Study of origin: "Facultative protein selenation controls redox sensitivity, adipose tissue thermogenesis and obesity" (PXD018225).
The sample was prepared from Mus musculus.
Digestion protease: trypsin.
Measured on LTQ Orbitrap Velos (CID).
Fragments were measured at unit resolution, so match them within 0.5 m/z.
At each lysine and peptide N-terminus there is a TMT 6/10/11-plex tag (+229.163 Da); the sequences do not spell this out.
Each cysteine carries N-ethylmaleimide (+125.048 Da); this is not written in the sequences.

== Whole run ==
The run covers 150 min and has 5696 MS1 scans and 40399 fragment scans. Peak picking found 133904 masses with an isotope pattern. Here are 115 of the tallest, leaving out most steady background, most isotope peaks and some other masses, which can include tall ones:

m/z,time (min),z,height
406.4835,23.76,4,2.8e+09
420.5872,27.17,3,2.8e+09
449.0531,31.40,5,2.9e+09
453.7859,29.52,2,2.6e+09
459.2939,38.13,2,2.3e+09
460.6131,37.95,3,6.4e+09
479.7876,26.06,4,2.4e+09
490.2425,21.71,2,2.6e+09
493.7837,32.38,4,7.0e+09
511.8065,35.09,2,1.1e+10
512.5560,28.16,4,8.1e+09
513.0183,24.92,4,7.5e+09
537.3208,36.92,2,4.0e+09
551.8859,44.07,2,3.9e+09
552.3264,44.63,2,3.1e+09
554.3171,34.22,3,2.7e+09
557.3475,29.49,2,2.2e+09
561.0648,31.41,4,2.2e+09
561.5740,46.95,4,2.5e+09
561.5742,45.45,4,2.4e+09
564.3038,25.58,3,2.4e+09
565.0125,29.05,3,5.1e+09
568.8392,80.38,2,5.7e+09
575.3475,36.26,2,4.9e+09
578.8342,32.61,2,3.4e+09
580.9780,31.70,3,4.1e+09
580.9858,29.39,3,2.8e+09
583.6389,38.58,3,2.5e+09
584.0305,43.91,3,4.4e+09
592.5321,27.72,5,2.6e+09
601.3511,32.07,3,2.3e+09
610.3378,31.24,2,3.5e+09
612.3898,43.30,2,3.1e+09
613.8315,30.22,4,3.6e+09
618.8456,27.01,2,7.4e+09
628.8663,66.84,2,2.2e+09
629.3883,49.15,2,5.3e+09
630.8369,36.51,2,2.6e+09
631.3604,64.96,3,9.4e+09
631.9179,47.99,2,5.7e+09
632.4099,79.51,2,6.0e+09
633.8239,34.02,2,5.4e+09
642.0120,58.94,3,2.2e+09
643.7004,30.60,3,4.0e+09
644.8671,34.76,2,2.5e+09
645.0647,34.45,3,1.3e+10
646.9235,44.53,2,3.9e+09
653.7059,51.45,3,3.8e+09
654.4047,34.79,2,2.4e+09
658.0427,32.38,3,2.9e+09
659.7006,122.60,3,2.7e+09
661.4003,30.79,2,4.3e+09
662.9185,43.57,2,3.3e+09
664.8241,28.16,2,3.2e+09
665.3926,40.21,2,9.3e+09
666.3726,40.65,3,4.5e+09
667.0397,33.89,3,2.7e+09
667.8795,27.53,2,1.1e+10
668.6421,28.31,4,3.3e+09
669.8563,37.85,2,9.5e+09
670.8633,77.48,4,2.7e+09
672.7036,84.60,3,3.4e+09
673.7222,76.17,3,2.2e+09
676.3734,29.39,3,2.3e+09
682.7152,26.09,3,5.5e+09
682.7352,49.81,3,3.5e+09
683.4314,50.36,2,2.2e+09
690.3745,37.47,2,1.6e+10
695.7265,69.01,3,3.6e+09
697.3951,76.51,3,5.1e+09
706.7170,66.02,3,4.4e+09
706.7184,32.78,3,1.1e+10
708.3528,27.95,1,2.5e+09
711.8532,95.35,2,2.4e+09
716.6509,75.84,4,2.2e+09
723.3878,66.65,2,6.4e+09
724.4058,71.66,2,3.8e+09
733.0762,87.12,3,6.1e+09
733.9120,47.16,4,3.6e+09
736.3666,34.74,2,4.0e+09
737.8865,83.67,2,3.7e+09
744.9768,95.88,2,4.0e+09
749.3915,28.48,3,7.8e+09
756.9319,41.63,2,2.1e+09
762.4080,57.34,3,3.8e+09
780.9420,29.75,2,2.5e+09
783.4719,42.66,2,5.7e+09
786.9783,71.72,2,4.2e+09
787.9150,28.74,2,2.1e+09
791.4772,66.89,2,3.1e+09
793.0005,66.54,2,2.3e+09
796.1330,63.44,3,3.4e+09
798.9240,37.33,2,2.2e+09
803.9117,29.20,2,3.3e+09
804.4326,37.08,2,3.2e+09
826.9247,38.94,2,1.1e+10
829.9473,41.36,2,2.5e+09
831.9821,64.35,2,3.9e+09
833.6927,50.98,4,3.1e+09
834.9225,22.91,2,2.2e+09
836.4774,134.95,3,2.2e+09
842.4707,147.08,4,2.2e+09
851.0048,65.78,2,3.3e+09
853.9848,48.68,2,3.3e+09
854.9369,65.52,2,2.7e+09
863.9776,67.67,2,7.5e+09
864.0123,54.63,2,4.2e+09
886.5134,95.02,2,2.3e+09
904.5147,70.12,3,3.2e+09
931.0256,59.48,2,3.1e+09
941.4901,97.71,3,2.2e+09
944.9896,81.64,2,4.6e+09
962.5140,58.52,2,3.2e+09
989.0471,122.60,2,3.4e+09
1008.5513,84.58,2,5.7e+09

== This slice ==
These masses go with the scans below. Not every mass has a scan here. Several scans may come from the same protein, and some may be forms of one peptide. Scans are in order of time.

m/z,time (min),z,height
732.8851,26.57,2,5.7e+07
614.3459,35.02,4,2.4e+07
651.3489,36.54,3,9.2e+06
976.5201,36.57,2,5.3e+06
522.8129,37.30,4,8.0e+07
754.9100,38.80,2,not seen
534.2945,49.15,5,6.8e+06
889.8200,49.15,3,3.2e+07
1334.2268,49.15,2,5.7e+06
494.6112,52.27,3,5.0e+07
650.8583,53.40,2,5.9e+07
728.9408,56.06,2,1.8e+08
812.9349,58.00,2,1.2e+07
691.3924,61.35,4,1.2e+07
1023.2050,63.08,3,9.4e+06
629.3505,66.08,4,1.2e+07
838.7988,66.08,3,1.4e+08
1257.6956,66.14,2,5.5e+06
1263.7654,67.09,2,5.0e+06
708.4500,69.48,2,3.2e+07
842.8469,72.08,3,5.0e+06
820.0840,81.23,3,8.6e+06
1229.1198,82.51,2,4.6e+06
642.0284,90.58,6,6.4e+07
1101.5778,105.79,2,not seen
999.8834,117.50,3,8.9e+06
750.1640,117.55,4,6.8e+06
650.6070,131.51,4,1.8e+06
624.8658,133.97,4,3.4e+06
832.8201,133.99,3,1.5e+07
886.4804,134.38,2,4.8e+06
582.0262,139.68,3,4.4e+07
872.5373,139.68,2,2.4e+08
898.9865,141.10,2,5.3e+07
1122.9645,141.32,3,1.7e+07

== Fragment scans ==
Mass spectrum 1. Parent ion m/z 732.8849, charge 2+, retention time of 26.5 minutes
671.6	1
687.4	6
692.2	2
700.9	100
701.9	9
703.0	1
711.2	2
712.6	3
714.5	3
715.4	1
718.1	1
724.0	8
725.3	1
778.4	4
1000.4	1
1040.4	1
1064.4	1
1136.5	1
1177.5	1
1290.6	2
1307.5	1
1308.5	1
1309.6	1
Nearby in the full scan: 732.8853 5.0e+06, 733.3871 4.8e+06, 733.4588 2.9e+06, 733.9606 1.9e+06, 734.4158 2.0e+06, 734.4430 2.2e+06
Fragment ions: 687.4 (b4); 724.0 (parent-H2O 2+); 778.4 (y6); 1064.4 (b7); 1177.5 (b8); 1290.6 (b9)
Rank 1: VNEDTM[+15.9949]ELIR - probable

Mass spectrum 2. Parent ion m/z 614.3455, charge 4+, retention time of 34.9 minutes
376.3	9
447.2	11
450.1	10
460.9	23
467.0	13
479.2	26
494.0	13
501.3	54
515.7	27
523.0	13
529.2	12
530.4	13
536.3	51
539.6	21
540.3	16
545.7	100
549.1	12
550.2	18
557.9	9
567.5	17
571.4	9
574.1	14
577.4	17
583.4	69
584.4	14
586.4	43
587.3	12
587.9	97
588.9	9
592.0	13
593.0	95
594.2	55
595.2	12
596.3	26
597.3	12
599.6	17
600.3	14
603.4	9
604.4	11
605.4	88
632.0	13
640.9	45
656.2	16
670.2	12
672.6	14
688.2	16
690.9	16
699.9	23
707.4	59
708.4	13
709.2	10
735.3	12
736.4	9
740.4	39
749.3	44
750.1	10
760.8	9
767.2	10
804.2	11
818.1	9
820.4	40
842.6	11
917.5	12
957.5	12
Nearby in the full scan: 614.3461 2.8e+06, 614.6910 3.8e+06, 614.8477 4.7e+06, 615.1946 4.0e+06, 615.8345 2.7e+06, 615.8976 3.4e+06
Fragment ions: 447.2 (y4); 479.2 (y8 2+); 530.4 (b5 2+); 545.7 (b10 3+); 583.4 (b11 3+); 587.9 (b6 2+); 640.9 (y11 2+); 699.9 (b8 2+); 707.4 (y6); 708.4 (y6 isotope); 749.3 (b9 2+); 818.1 (b10 2+); 820.4 (y7); 957.5 (y8)
Rank 1: KTELEDHSVHLLFSANR - secure

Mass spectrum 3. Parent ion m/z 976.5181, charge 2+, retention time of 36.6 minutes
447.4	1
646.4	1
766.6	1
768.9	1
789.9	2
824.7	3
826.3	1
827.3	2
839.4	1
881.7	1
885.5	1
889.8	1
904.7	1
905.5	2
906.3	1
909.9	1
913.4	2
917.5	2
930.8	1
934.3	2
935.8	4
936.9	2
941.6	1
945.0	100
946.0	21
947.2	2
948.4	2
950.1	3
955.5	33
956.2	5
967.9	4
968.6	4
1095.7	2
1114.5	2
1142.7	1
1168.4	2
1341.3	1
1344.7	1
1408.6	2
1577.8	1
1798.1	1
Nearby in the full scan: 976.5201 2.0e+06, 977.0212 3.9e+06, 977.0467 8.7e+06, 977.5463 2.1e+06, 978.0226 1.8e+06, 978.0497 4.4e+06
Fragment ions: 968.6 (y7)
Rank 1: VCVQTVESGAM[+15.9949]TK - probable

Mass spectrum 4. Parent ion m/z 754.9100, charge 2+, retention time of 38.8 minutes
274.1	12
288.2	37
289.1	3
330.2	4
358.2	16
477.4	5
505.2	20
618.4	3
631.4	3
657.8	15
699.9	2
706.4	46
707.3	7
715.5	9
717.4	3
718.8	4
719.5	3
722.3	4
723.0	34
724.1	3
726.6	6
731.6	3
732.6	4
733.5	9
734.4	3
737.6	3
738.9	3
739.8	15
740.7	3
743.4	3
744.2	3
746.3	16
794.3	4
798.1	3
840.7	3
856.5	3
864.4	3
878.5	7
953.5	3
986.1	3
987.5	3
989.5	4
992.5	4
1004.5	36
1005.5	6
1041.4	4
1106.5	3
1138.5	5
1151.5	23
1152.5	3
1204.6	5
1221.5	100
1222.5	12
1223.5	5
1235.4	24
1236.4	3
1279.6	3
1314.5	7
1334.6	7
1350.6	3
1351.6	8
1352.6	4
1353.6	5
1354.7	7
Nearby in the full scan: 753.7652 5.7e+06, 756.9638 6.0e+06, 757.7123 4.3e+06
Fragment ions: 288.2 (y2); 330.2 (a1); 358.2 (b1); 477.4 (a2); 505.2 (b2); 631.4 (y5); 715.5 (b4); 794.3 (y6); 878.5 (b5); 987.5 (y8-NH3); 992.5 (b6); 1004.5 (y8); 1005.5 (y8 isotope); 1106.5 (b7); 1151.5 (y9); 1152.5 (y9 isotope); 1204.6 (b8-NH3); 1221.5 (b8); 1222.5 (b8 isotope); 1334.6 (b9)
Rank 1: QFPLYNNDIR - secure

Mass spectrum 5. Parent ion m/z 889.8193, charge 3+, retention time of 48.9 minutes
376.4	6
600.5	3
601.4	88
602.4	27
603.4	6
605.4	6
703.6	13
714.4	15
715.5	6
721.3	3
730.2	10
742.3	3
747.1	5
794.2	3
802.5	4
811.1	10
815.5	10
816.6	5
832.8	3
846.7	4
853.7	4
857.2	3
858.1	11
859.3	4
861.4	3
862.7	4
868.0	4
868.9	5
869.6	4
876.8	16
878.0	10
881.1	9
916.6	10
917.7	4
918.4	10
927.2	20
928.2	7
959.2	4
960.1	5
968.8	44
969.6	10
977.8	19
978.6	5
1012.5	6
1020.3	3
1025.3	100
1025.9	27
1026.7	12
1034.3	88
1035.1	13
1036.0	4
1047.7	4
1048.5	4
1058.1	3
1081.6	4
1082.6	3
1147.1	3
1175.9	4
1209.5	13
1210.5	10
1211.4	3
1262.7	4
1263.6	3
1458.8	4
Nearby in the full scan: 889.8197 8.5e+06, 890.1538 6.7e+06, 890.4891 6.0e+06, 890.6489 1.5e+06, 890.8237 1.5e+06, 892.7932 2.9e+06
Fragment ions: 601.4 (y3); 602.4 (y3 isotope); 605.4 (b8 2+); 703.6 (b10 2+); 714.4 (y4); 715.5 (y4 isotope); 730.2 (y11 2+); 747.1 (b11 2+); 811.1 (b12 2+); 815.5 (y5); 816.6 (y5 isotope); 876.8 (b13 2+); 916.6 (y6); 917.7 (y6 isotope); 918.4 (b14-NH3 2+ or b14-H2O 2+); 927.2 (b14 2+); 977.8 (b15 2+); 1025.3 (b16-H2O 2+); 1034.3 (b16 2+); 1047.7 (y7); 1081.6 (b7); 1209.5 (b8); 1210.5 (b8 isotope); 1262.7 (y9); 1263.6 (y9 isotope); 1458.8 (y11)
Rank 1: HTVWQAEQPVSQMTTLPQK - secure

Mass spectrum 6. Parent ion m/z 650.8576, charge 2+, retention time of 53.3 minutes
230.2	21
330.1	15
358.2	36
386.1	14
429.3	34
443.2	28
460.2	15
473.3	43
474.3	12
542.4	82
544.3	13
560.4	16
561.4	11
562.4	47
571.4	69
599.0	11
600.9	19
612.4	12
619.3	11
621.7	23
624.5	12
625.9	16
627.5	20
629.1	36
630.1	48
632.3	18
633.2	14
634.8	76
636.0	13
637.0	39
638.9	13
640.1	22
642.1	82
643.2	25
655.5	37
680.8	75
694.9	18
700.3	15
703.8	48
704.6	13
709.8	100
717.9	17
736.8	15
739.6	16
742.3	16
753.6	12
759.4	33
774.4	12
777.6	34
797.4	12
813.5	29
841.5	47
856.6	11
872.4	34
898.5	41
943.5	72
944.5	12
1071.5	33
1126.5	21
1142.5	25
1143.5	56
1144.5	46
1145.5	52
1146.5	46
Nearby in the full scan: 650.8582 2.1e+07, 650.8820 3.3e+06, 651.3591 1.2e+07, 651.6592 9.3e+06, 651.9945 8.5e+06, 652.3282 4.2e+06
Fragment ions: 330.1 (a1); 358.2 (b1); 386.1 (y2-NH3); 429.3 (b2); 443.2 (y3-NH3); 460.2 (y3); 542.4 (b3); 642.1 (parent-H2O 2+); 655.5 (b4); 742.3 (y5-NH3); 759.4 (y5); 813.5 (a5); 841.5 (b5); 872.4 (y6); 898.5 (b6); 943.5 (y7); 944.5 (y7 isotope); 1126.5 (b7)
Rank 1: QALLWGCR - secure

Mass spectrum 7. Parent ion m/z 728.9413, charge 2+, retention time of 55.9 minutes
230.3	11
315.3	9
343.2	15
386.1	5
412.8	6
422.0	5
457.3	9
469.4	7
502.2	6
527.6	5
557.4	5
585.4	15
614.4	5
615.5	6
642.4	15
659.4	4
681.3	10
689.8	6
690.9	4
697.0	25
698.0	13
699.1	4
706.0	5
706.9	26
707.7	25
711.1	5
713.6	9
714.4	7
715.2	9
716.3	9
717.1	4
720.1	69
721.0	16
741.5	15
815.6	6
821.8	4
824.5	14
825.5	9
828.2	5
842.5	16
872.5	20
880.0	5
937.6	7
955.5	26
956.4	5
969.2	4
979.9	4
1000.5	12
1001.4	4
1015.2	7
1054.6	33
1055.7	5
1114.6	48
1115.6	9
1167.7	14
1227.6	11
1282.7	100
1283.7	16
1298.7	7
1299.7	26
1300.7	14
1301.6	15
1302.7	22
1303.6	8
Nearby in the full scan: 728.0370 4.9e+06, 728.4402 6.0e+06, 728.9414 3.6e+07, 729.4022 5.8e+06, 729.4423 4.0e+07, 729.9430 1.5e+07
Fragment ions: 315.3 (a1); 343.2 (b1); 386.1 (y3-NH3); 457.3 (b2); 502.2 (y4); 557.4 (a3); 585.4 (b3); 614.4 (a4); 615.5 (y5); 642.4 (b4); 716.3 (y6); 720.1 (parent-H2O 2+); 741.5 (b5); 815.6 (y7); 824.5 (b6-H2O); 842.5 (b6); 872.5 (y8); 937.6 (b7-H2O); 955.5 (b7); 956.4 (b7 isotope); 1000.5 (y9); 1001.4 (y9 isotope); 1054.6 (b8); 1055.7 (b8 isotope); 1114.6 (y10); 1115.6 (y10 isotope); 1167.7 (b9); 1282.7 (b10); 1283.7 (b10 isotope)
Rank 1: LNQGVTLVLDR - secure

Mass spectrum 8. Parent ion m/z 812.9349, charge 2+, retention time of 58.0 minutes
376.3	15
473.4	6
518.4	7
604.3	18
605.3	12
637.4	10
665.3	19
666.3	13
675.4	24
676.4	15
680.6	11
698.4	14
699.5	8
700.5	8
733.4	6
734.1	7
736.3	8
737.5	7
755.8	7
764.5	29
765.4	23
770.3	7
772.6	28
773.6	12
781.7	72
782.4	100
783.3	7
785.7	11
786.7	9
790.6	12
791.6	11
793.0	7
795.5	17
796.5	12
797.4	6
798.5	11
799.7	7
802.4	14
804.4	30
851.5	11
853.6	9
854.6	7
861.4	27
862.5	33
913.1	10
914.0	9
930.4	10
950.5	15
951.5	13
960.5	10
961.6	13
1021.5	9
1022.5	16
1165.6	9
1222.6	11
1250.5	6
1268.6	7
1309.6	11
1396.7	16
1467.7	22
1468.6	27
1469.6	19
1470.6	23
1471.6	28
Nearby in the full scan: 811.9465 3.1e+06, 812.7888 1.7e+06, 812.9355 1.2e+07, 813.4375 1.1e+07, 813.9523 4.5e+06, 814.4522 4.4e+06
Fragment ions: 376.3 (y1 or a2); 518.4 (b4); 604.3 (y2); 637.4 (a5); 665.3 (b5); 675.4 (y3); 764.5 (b6); 804.4 (parent-H2O 2+); 861.4 (y4); 950.5 (b7); 960.5 (y5); 1021.5 (b8)
Rank 1: SSGGFVWACK - secure

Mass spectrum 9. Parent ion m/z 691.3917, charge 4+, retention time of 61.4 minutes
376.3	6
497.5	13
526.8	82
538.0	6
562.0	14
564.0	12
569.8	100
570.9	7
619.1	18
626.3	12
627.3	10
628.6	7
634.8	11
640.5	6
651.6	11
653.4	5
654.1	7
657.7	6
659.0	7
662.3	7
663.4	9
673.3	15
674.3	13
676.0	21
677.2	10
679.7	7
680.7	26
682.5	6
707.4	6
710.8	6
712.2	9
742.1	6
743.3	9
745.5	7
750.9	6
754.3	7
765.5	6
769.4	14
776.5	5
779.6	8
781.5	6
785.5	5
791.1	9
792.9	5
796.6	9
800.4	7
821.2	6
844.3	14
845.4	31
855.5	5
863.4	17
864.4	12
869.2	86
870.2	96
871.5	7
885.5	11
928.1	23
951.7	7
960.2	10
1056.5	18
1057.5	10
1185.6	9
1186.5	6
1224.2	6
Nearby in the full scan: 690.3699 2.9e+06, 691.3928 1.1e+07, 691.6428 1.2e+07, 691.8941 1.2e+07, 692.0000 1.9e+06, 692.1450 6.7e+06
Fragment ions: 376.3 (y1); 526.8 (y9 3+); 562.0 (y5 2+); 569.8 (y10 3+); 626.3 (y6 2+); 676.0 (y7 2+); 743.3 (b4); 754.3 (y8 2+); 769.4 (y16 3+); 796.6 (b16 3+); 844.3 (b5); 885.5 (b13 2+); 960.2 (y12 2+); 1056.5 (b7); 1057.5 (b7 isotope); 1185.6 (b8); 1186.5 (b8 isotope)
Rank 1: CATITPDEARVEEFKLK - secure

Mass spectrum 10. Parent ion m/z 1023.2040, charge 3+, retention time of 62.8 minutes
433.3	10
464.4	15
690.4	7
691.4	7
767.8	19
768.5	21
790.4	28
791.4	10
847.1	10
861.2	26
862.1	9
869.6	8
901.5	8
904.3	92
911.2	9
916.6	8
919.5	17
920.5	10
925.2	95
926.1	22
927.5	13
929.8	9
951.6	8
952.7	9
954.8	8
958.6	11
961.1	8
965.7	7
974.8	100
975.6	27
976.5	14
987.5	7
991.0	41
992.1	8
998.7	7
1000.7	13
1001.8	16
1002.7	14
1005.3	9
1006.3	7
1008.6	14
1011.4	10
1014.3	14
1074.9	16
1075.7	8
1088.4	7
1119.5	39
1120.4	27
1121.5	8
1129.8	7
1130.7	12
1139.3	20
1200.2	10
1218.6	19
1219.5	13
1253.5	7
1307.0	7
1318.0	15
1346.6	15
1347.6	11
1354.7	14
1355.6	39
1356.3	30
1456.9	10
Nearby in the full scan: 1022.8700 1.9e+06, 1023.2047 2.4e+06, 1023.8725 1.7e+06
Fragment ions: 433.3 (y2); 464.4 (b4 2+); 767.8 (b10 2+); 790.4 (y4); 791.4 (y4 isotope); 861.2 (b11 2+); 901.5 (y5-H2O); 919.5 (y5); 920.5 (y5 isotope); 925.2 (b12 2+); 927.5 (b4); 965.7 (b13-H2O 2+); 974.8 (b13 2+); 1074.9 (b15 2+ or b5); 1119.5 (y7); 1120.4 (y7 isotope); 1139.3 (b16 2+); 1218.6 (y8); 1219.5 (y8 isotope); 1253.5 (b17 2+); 1318.0 (b18 2+); 1346.6 (y9); 1347.6 (y9 isotope)
Rank 1: KQPDFSTSGQWQVVTECEGK isolated at M+1 - secure

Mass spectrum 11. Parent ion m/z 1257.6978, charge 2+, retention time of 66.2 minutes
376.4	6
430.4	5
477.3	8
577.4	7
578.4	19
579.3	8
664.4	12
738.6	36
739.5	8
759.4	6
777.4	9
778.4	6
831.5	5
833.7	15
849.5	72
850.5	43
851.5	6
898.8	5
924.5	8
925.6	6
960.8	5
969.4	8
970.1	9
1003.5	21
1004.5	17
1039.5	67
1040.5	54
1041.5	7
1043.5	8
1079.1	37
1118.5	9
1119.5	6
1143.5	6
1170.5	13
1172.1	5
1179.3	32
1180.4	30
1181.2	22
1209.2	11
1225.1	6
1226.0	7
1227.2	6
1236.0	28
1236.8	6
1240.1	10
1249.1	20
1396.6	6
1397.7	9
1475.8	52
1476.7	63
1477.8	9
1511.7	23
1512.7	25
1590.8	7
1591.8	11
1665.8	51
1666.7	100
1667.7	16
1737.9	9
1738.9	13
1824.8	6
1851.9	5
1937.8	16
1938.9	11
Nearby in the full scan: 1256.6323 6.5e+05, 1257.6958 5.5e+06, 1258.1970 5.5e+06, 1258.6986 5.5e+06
Fragment ions: 430.4 (b2); 477.3 (y2); 577.4 (b3); 578.4 (y3); 579.3 (y3 isotope); 664.4 (b4); 738.6 (y10 2+); 759.4 (b5-H2O); 777.4 (b5); 778.4 (b5 isotope); 831.5 (y6-H2O); 833.7 (b11 2+); 849.5 (y6); 850.5 (y6 isotope); 924.5 (b6); 925.6 (b6 isotope); 969.4 (y14 2+); 1003.5 (y8); 1004.5 (y8 isotope); 1039.5 (b7); 1040.5 (b7 isotope); 1043.5 (y15 2+); 1079.1 (y16 2+); 1118.5 (y9); 1119.5 (y9 isotope); 1396.6 (b8); 1475.8 (y10); 1511.7 (b9); 1512.7 (b9 isotope); 1590.8 (y11); 1665.8 (b11); 1737.9 (y12); 1937.8 (y14); 1938.9 (y14 isotope)
Rank 1: EAFSLFDKDGD[-18.0106]GTITTK - probable

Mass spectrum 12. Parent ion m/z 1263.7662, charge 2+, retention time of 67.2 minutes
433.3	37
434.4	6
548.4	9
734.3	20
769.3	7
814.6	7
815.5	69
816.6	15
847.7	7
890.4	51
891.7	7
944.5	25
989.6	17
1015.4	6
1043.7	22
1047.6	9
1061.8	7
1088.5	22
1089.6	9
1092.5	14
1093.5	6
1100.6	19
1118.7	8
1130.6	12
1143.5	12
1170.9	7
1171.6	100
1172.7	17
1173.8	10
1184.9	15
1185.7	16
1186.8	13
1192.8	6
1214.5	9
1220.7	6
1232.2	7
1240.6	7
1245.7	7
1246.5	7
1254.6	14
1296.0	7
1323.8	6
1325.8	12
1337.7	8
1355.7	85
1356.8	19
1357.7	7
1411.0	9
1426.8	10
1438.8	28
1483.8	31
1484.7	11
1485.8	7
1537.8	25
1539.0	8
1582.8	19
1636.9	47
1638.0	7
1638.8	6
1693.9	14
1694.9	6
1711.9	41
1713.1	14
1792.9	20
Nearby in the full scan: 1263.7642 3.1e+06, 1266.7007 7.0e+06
Fragment ions: 433.3 (y2); 434.4 (y2 isotope); 548.4 (y3); 734.3 (y5); 769.3 (b11 2+); 815.5 (b3); 816.6 (b3 isotope); 890.4 (y7); 944.5 (b4); 989.6 (y8); 1043.7 (b5); 1047.6 (b17 2+); 1088.5 (y9); 1089.6 (y9 isotope); 1092.5 (y18 2+); 1100.6 (b6); 1171.6 (b7); 1172.7 (b7 isotope); 1254.6 (parent-H2O 2+); 1325.8 (b9); 1337.7 (y12-H2O); 1355.7 (y12); 1356.8 (y12 isotope); 1426.8 (y13); 1438.8 (b10); 1483.8 (y14); 1484.7 (y14 isotope); 1537.8 (b11); 1582.8 (y15); 1636.9 (b12); 1638.0 (b12 isotope); 1693.9 (b13); 1711.9 (y16); 1713.1 (y16 isotope); 1792.9 (b14)
Rank 1: IKDEVGAPGIVVGVSVDGK - secure

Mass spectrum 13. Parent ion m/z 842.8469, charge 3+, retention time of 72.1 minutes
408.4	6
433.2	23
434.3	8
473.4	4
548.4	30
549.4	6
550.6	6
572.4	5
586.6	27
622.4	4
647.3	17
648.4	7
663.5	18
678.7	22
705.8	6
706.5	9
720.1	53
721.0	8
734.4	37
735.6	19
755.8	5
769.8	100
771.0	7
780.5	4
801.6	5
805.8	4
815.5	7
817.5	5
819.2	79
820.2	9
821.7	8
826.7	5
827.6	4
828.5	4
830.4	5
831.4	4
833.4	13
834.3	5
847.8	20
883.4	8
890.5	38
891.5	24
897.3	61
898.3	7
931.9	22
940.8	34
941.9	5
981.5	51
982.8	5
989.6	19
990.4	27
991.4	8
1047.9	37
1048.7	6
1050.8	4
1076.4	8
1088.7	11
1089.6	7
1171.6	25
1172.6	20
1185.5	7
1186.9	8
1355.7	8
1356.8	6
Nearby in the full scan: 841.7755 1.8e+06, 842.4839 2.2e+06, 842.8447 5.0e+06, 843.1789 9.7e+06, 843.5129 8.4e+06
Same neutral mass as scan 12, at another charge, but 5 min later. Shared peaks include scan 12's b17 2+, y2, y3, y5, y7, y8, y9 and y12.
Fragment ions: 433.2 (y2); 434.3 (y2 isotope); 548.4 (y3); 549.4 (y3 isotope); 586.6 (b7 2+); 647.3 (y4); 648.4 (y4 isotope); 663.5 (b9 2+); 678.7 (y12 2+); 720.1 (b10 2+); 734.4 (y5); 735.6 (y5 isotope); 769.8 (b11 2+); 819.2 (b12 2+); 833.4 (y6); 834.3 (y6 isotope); 890.5 (y7); 891.5 (y7 isotope); 897.3 (b14 2+); 940.8 (b15 2+); 981.5 (b16-H2O 2+ or b16-NH3 2+); 989.6 (y8); 990.4 (b16 2+); 1047.9 (b17 2+); 1076.4 (b18 2+); 1088.7 (y9); 1089.6 (y9 isotope); 1171.6 (b7); 1172.6 (b7 isotope); 1355.7 (y12); 1356.8 (y12 isotope)
Rank 1: IKDEVGAPGIVVGVSVDGK - secure

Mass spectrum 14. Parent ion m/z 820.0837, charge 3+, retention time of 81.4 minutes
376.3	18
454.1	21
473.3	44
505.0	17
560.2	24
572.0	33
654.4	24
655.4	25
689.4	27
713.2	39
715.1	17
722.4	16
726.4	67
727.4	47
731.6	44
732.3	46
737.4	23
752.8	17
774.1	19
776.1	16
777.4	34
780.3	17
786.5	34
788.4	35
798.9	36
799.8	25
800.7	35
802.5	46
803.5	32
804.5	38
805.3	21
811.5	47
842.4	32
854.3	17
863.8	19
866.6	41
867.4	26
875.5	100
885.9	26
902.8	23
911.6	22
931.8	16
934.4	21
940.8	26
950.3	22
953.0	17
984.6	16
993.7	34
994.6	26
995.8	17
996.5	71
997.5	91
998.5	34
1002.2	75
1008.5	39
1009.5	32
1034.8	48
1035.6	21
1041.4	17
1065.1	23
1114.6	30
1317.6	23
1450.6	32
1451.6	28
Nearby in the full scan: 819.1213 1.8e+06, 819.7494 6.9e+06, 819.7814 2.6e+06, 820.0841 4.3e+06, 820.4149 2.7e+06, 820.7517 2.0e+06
Fragment ions: 505.0 (y10 2+); 572.0 (y5); 655.4 (b5); 726.4 (y7); 731.6 (y13 2+); 774.1 (b11 2+); 788.4 (y14 2+); 802.5 (b12 2+); 854.3 (y8); 866.6 (b13 2+); 911.6 (y9); 934.4 (b15-H2O 2+); 996.5 (b7); 1008.5 (y10)
Rank 1: GPDGVCIPCQPGQPGQLVGR isolated at M+1 - probable

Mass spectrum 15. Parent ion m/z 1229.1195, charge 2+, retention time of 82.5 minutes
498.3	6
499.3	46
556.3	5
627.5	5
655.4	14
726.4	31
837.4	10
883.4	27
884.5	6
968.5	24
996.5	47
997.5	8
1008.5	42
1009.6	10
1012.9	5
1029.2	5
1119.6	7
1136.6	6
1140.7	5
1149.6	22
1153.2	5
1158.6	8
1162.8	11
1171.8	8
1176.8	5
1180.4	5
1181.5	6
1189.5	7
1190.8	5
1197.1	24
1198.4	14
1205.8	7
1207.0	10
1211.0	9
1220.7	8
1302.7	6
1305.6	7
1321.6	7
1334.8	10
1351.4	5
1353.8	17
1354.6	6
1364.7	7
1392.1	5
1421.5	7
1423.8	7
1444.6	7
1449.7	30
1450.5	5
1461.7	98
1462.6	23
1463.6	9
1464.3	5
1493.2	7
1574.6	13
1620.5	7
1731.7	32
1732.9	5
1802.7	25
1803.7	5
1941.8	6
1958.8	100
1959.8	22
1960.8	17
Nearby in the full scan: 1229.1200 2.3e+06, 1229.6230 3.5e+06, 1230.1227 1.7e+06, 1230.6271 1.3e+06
Fragment ions: 499.3 (b3); 556.3 (b4); 655.4 (b5); 726.4 (y7); 837.4 (y8-NH3); 883.4 (b6); 884.5 (b6 isotope); 968.5 (a7); 996.5 (b7); 997.5 (b7 isotope); 1008.5 (y10); 1009.6 (y10 isotope); 1119.6 (y11-NH3); 1136.6 (y11); 1321.6 (b9); 1364.7 (y12); 1421.5 (a10); 1444.6 (y13-NH3); 1449.7 (b10); 1450.5 (b10 isotope); 1461.7 (y13); 1462.6 (y13 isotope); 1574.6 (y14); 1731.7 (b13); 1732.9 (b13 isotope); 1802.7 (y15); 1803.7 (y15 isotope); 1958.8 (y17); 1959.8 (y17 isotope)
Rank 1: GPDGVCIPCQPGQPGQLVGR - probable

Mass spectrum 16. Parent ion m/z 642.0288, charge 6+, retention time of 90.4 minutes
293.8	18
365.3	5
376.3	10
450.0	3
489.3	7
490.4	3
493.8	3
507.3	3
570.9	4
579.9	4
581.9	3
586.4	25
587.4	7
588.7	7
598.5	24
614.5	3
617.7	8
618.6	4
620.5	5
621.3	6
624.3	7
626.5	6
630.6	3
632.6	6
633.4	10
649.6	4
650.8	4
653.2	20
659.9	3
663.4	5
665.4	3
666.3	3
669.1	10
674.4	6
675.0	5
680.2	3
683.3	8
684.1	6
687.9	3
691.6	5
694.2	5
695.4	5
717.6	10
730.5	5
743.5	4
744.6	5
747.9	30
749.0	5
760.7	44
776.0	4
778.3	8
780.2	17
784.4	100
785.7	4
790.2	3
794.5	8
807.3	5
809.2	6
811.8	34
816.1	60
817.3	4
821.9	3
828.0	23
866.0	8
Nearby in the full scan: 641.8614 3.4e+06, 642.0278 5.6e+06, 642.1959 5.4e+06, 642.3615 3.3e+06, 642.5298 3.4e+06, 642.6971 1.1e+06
Fragment ions: none
Rank 1: unassigned

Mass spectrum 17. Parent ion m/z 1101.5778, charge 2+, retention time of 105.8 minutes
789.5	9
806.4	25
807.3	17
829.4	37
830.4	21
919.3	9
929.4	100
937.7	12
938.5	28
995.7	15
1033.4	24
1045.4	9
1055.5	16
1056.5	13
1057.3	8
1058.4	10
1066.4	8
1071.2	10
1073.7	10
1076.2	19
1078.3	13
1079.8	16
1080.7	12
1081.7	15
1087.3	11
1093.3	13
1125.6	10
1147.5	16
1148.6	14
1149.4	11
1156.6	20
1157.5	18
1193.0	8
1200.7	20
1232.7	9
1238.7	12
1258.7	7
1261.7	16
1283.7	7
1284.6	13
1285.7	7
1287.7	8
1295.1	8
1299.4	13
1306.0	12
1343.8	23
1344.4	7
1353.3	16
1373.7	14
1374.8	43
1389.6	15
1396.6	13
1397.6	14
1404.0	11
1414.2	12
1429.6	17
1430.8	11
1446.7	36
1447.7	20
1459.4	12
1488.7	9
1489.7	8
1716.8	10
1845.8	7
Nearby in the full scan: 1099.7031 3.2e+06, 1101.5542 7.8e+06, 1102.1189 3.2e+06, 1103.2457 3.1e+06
Fragment ions: 806.4 (y7); 829.4 (b5); 830.4 (b5 isotope); 919.3 (y8); 1055.5 (b7); 1056.5 (b7 isotope); 1147.5 (y9); 1148.6 (y9 isotope); 1283.7 (b8); 1373.7 (y11); 1396.6 (b9); 1397.6 (b9 isotope); 1488.7 (y12); 1489.7 (y12 isotope)
Rank 1: QENLDLICIPTSFQAR - probable

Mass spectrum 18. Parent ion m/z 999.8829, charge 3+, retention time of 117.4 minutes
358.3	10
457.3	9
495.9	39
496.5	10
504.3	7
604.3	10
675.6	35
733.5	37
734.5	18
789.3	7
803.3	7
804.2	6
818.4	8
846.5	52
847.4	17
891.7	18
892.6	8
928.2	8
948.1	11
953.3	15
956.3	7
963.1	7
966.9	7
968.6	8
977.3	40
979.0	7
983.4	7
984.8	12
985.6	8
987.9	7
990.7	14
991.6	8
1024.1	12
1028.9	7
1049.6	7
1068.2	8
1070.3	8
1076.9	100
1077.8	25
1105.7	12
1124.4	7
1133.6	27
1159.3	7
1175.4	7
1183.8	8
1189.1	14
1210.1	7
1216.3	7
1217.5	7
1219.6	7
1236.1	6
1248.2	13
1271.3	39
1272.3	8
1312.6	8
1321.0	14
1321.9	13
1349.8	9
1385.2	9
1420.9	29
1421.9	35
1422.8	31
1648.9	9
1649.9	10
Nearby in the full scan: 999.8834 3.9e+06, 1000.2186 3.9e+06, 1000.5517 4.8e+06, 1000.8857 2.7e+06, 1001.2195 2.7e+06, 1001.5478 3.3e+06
Fragment ions: 358.3 (b1); 457.3 (b2); 495.9 (y4 2+); 504.3 (y2); 604.3 (b3); 675.6 (y7 2+); 733.5 (b4); 734.5 (b4 isotope); 846.5 (b5); 847.4 (b5 isotope); 891.7 (y11 2+); 956.3 (y12 2+); 984.8 (y13 2+); 990.7 (y4); 991.6 (y4 isotope); 1076.9 (y15 2+); 1105.7 (y5); 1189.1 (y17-NH3 2+ or y17-H2O 2+); 1271.3 (y18 2+); 1321.0 (y19 2+); 1349.8 (y7); 1420.9 (b11); 1648.9 (b13); 1649.9 (b13 isotope)
Rank 1: QVFEIPSGEGFLDMIDKEQK - secure

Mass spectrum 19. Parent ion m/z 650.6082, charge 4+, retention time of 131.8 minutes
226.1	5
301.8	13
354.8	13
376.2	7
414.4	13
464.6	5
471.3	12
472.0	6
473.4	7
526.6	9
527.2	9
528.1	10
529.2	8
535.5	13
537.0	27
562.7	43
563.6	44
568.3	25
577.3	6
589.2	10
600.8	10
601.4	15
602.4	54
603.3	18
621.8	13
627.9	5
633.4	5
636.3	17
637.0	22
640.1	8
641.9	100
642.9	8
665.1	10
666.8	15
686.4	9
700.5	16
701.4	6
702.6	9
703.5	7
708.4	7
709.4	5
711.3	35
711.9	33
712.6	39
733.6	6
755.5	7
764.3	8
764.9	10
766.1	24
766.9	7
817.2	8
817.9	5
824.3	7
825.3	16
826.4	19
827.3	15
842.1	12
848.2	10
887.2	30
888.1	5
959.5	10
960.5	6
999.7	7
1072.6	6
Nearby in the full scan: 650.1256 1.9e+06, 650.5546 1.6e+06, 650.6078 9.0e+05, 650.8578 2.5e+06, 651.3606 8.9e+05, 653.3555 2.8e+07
Fragment ions: 301.8 (y3 2+); 376.2 (y1); 414.4 (y5 2+); 535.5 (y7 2+); 537.0 (b7 2+); 600.8 (y8 2+ or b8 2+); 602.4 (y3); 603.3 (y3 isotope); 636.3 (b9 2+); 665.1 (y9 2+); 686.4 (b4); 700.5 (y10 2+ or b10 2+); 764.3 (y11 2+); 766.1 (b11 2+); 887.2 (b13 2+); 959.5 (b6); 960.5 (b6 isotope); 999.7 (b15 2+); 1072.6 (b7)
Rank 1: ETLLSWLQAQMQNPQPEK - secure

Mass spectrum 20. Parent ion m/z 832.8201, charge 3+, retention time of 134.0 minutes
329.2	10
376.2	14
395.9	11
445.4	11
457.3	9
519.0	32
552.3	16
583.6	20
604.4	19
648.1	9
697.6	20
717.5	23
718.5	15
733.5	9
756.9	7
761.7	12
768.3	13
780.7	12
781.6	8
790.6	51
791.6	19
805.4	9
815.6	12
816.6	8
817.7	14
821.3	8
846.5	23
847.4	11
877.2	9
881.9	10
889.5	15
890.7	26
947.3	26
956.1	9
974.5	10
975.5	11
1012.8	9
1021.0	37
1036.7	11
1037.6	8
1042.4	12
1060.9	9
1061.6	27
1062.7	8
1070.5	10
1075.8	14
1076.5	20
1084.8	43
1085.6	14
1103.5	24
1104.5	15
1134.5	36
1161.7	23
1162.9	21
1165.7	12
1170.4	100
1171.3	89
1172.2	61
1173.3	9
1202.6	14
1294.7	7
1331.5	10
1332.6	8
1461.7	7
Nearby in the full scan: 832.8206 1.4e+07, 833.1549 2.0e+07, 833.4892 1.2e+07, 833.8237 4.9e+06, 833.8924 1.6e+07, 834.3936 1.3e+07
Fragment ions: 329.2 (b1); 376.2 (y1); 395.9 (y3 2+); 445.4 (y4 2+); 457.3 (b2); 519.0 (y5 2+); 552.3 (b7 2+); 583.6 (y6 2+); 604.4 (b3); 648.1 (y7 2+); 697.6 (y8 2+); 717.5 (b4); 733.5 (y2); 790.6 (y3); 791.6 (y3 isotope); 846.5 (b5); 847.4 (b5 isotope); 889.5 (y4); 890.7 (y11 2+); 947.3 (y12 2+); 974.5 (b6); 1021.0 (y13 2+); 1036.7 (y5); 1037.6 (y5 isotope); 1084.8 (y14 2+); 1103.5 (b7); 1104.5 (b7 isotope); 1165.7 (y6); 1202.6 (b8); 1294.7 (y7); 1331.5 (b9); 1332.6 (b9 isotope)
Rank 1: VQFLEQEVEEFVGKK - secure

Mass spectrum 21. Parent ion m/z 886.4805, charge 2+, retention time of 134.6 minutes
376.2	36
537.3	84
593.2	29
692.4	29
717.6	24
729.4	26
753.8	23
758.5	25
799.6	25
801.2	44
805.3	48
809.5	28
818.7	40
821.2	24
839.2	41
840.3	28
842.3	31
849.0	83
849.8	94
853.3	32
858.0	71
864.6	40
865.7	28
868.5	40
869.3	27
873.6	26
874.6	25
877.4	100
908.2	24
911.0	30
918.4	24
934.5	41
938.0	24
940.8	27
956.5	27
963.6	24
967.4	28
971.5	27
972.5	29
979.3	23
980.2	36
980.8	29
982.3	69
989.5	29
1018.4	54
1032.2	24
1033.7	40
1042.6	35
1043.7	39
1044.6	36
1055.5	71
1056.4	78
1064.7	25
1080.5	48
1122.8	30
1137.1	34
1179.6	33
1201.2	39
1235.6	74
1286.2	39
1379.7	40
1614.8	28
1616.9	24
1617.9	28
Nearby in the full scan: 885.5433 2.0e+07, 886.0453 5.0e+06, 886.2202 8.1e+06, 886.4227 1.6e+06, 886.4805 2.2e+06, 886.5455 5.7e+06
Fragment ions: 537.3 (y5); 593.2 (b3); 692.4 (b4); 877.4 (parent-H2O 2+); 934.5 (b6); 967.4 (y9); 1033.7 (b7); 1080.5 (y10); 1179.6 (y11); 1235.6 (b9); 1379.7 (y13)
Rank 1: YSLVLEVSDSGAFR - secure

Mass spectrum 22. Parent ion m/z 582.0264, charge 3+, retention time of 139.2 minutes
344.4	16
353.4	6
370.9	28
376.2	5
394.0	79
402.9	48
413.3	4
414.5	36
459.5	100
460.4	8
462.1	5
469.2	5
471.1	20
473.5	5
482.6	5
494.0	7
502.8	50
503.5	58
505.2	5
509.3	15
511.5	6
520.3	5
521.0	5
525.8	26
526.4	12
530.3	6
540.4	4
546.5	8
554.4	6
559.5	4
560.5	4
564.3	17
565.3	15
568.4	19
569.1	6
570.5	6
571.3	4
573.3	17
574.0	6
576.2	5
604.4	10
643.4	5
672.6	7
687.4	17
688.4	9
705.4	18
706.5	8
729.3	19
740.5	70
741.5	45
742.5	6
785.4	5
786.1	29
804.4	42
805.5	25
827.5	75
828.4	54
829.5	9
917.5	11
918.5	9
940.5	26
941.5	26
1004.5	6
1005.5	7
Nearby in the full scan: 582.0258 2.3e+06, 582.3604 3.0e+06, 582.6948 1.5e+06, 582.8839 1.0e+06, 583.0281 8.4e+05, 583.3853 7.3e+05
Fragment ions: 370.9 (y6 2+); 414.5 (y7 2+); 459.5 (b7 2+); 471.1 (y8 2+); 502.8 (b8 2+); 505.2 (b3); 520.3 (y9 2+); 530.3 (y4); 604.4 (b4); 643.4 (y5); 687.4 (b5-H2O); 688.4 (b5-H2O isotope); 705.4 (b5); 706.5 (b5 isotope); 729.3 (b12 2+); 740.5 (y6); 785.4 (b13 2+); 804.4 (b6); 805.5 (b6 isotope); 827.5 (y7); 917.5 (b7); 940.5 (y8); 1004.5 (b8)
Rank 1: FGAVTVISPLELIR - secure

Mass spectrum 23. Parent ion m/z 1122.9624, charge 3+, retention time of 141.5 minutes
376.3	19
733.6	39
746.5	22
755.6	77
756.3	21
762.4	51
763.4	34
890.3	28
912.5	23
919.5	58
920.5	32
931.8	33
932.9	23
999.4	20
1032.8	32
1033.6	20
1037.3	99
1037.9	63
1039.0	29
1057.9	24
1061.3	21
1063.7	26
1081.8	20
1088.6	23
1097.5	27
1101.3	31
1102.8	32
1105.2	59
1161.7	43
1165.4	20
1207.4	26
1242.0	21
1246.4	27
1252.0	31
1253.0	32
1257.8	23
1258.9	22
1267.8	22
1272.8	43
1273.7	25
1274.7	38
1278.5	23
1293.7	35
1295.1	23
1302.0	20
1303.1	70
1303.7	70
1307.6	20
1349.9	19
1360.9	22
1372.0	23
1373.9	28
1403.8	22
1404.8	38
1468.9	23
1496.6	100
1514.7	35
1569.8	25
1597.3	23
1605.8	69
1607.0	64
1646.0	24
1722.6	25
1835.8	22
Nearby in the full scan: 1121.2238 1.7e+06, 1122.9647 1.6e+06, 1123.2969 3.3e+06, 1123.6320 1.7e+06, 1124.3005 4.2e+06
Fragment ions: 376.3 (y1); 733.6 (y2); 746.5 (b12-H2O 2+); 755.6 (b12 2+); 762.4 (b5); 890.3 (b7); 919.5 (y4); 920.5 (y4 isotope); 1032.8 (y5); 1033.6 (y5 isotope); 1057.9 (y14 2+); 1088.6 (b9-NH3); 1102.8 (b18 2+); 1161.7 (y6); 1257.8 (y7-NH3); 1258.9 (y7-NH3 isotope); 1267.8 (b21 2+); 1274.7 (y7 or y18 2+); 1303.1 (y19 2+); 1403.8 (y8)
Rank 1: AMSQDGASQFQEVILQELELSVKK isolated at M+1 - uncertain or AMSQDGASQFQEVILQ[+0.9840]ELELSVKK - outside chance or AMSQDGASQFQ[+0.9840]EVILQELELSVKK - outside chance or AMSQDGASQ[+0.9840]FQEVILQELELSVKK - outside chance

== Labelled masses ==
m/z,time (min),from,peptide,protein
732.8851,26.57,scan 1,VNEDTM[+15.9949]ELIR,Slc27a4
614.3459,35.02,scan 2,KTELEDHSVHLLFSANR,Dtymk
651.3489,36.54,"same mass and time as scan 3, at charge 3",VCVQTVESGAM[+15.9949]TK,Idh2
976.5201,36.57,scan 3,VCVQTVESGAM[+15.9949]TK,Idh2
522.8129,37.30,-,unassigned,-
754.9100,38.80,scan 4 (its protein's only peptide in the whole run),QFPLYNNDIR,Secisbp2l (rests on one peptide)
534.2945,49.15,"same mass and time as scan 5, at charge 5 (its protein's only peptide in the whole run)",HTVWQAEQPVSQMTTLPQK,Ptgis (rests on one peptide)
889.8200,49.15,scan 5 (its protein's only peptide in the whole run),HTVWQAEQPVSQMTTLPQK,Ptgis (rests on one peptide)
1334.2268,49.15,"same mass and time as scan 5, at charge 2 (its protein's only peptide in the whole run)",HTVWQAEQPVSQMTTLPQK,Ptgis (rests on one peptide)
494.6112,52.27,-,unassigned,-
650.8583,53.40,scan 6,QALLWGCR,Plcb3
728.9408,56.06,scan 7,LNQGVTLVLDR,Dtymk
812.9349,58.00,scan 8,SSGGFVWACK,Idh2
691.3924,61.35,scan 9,CATITPDEARVEEFKLK,Idh2
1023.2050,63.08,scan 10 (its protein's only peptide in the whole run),KQPDFSTSGQWQVVTECEGK isolated at M+1,Fmo5 (rests on one peptide)
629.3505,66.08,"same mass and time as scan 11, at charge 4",EAFSLFDKDGD[-18.0106]GTITTK,Calm1
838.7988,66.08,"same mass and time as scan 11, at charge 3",EAFSLFDKDGD[-18.0106]GTITTK,Calm1
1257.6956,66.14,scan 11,EAFSLFDKDGD[-18.0106]GTITTK,Calm1
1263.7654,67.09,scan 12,IKDEVGAPGIVVGVSVDGK,Lactb
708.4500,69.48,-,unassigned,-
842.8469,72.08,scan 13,IKDEVGAPGIVVGVSVDGK,Lactb
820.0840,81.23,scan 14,GPDGVCIPCQPGQPGQLVGR isolated at M+1,Slc27a4
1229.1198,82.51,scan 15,GPDGVCIPCQPGQPGQLVGR,Slc27a4
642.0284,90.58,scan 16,unassigned,-
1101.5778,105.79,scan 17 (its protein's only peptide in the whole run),QENLDLICIPTSFQAR,Rpia (rests on one peptide)
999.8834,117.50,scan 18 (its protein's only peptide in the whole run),QVFEIPSGEGFLDMIDKEQK,Pdcl (rests on one peptide)
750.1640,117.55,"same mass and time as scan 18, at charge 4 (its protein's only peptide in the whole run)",QVFEIPSGEGFLDMIDKEQK,Pdcl (rests on one peptide)
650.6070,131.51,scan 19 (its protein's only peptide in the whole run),ETLLSWLQAQMQNPQPEK,Xpot (rests on one peptide)
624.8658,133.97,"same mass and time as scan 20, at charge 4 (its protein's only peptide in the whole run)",VQFLEQEVEEFVGKK,Bag4 (rests on one peptide)
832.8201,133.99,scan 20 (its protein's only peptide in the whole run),VQFLEQEVEEFVGKK,Bag4 (rests on one peptide)
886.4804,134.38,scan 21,YSLVLEVSDSGAFR,Apmap
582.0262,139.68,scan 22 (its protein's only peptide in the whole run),FGAVTVISPLELIR,Slc25a40 (rests on one peptide)
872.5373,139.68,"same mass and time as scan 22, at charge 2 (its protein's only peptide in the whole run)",FGAVTVISPLELIR,Slc25a40 (rests on one peptide)
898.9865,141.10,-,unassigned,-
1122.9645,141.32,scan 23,AMSQDGASQFQEVILQELELSVKK isolated at M+1 (modification uncertain),Ugp2

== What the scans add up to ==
- Scans 1, 14 and 15: 2 peptides of Long-chain fatty acid transport protein 4 (Slc27a4, Q91VE0). These scans cover residues 421-450 of its 643 residues.
- Scans 2 and 7: 2 peptides of Thymidylate kinase (Dtymk, P97930). These scans cover residues 60-76 and 87-97 of its 212 residues.
- Scans 3, 8 and 9: 3 peptides of Isocitrate dehydrogenase [NADP], mitochondrial (Idh2, P54071). These scans cover residues 113-129, 300-309 and 401-413 of its 452 residues.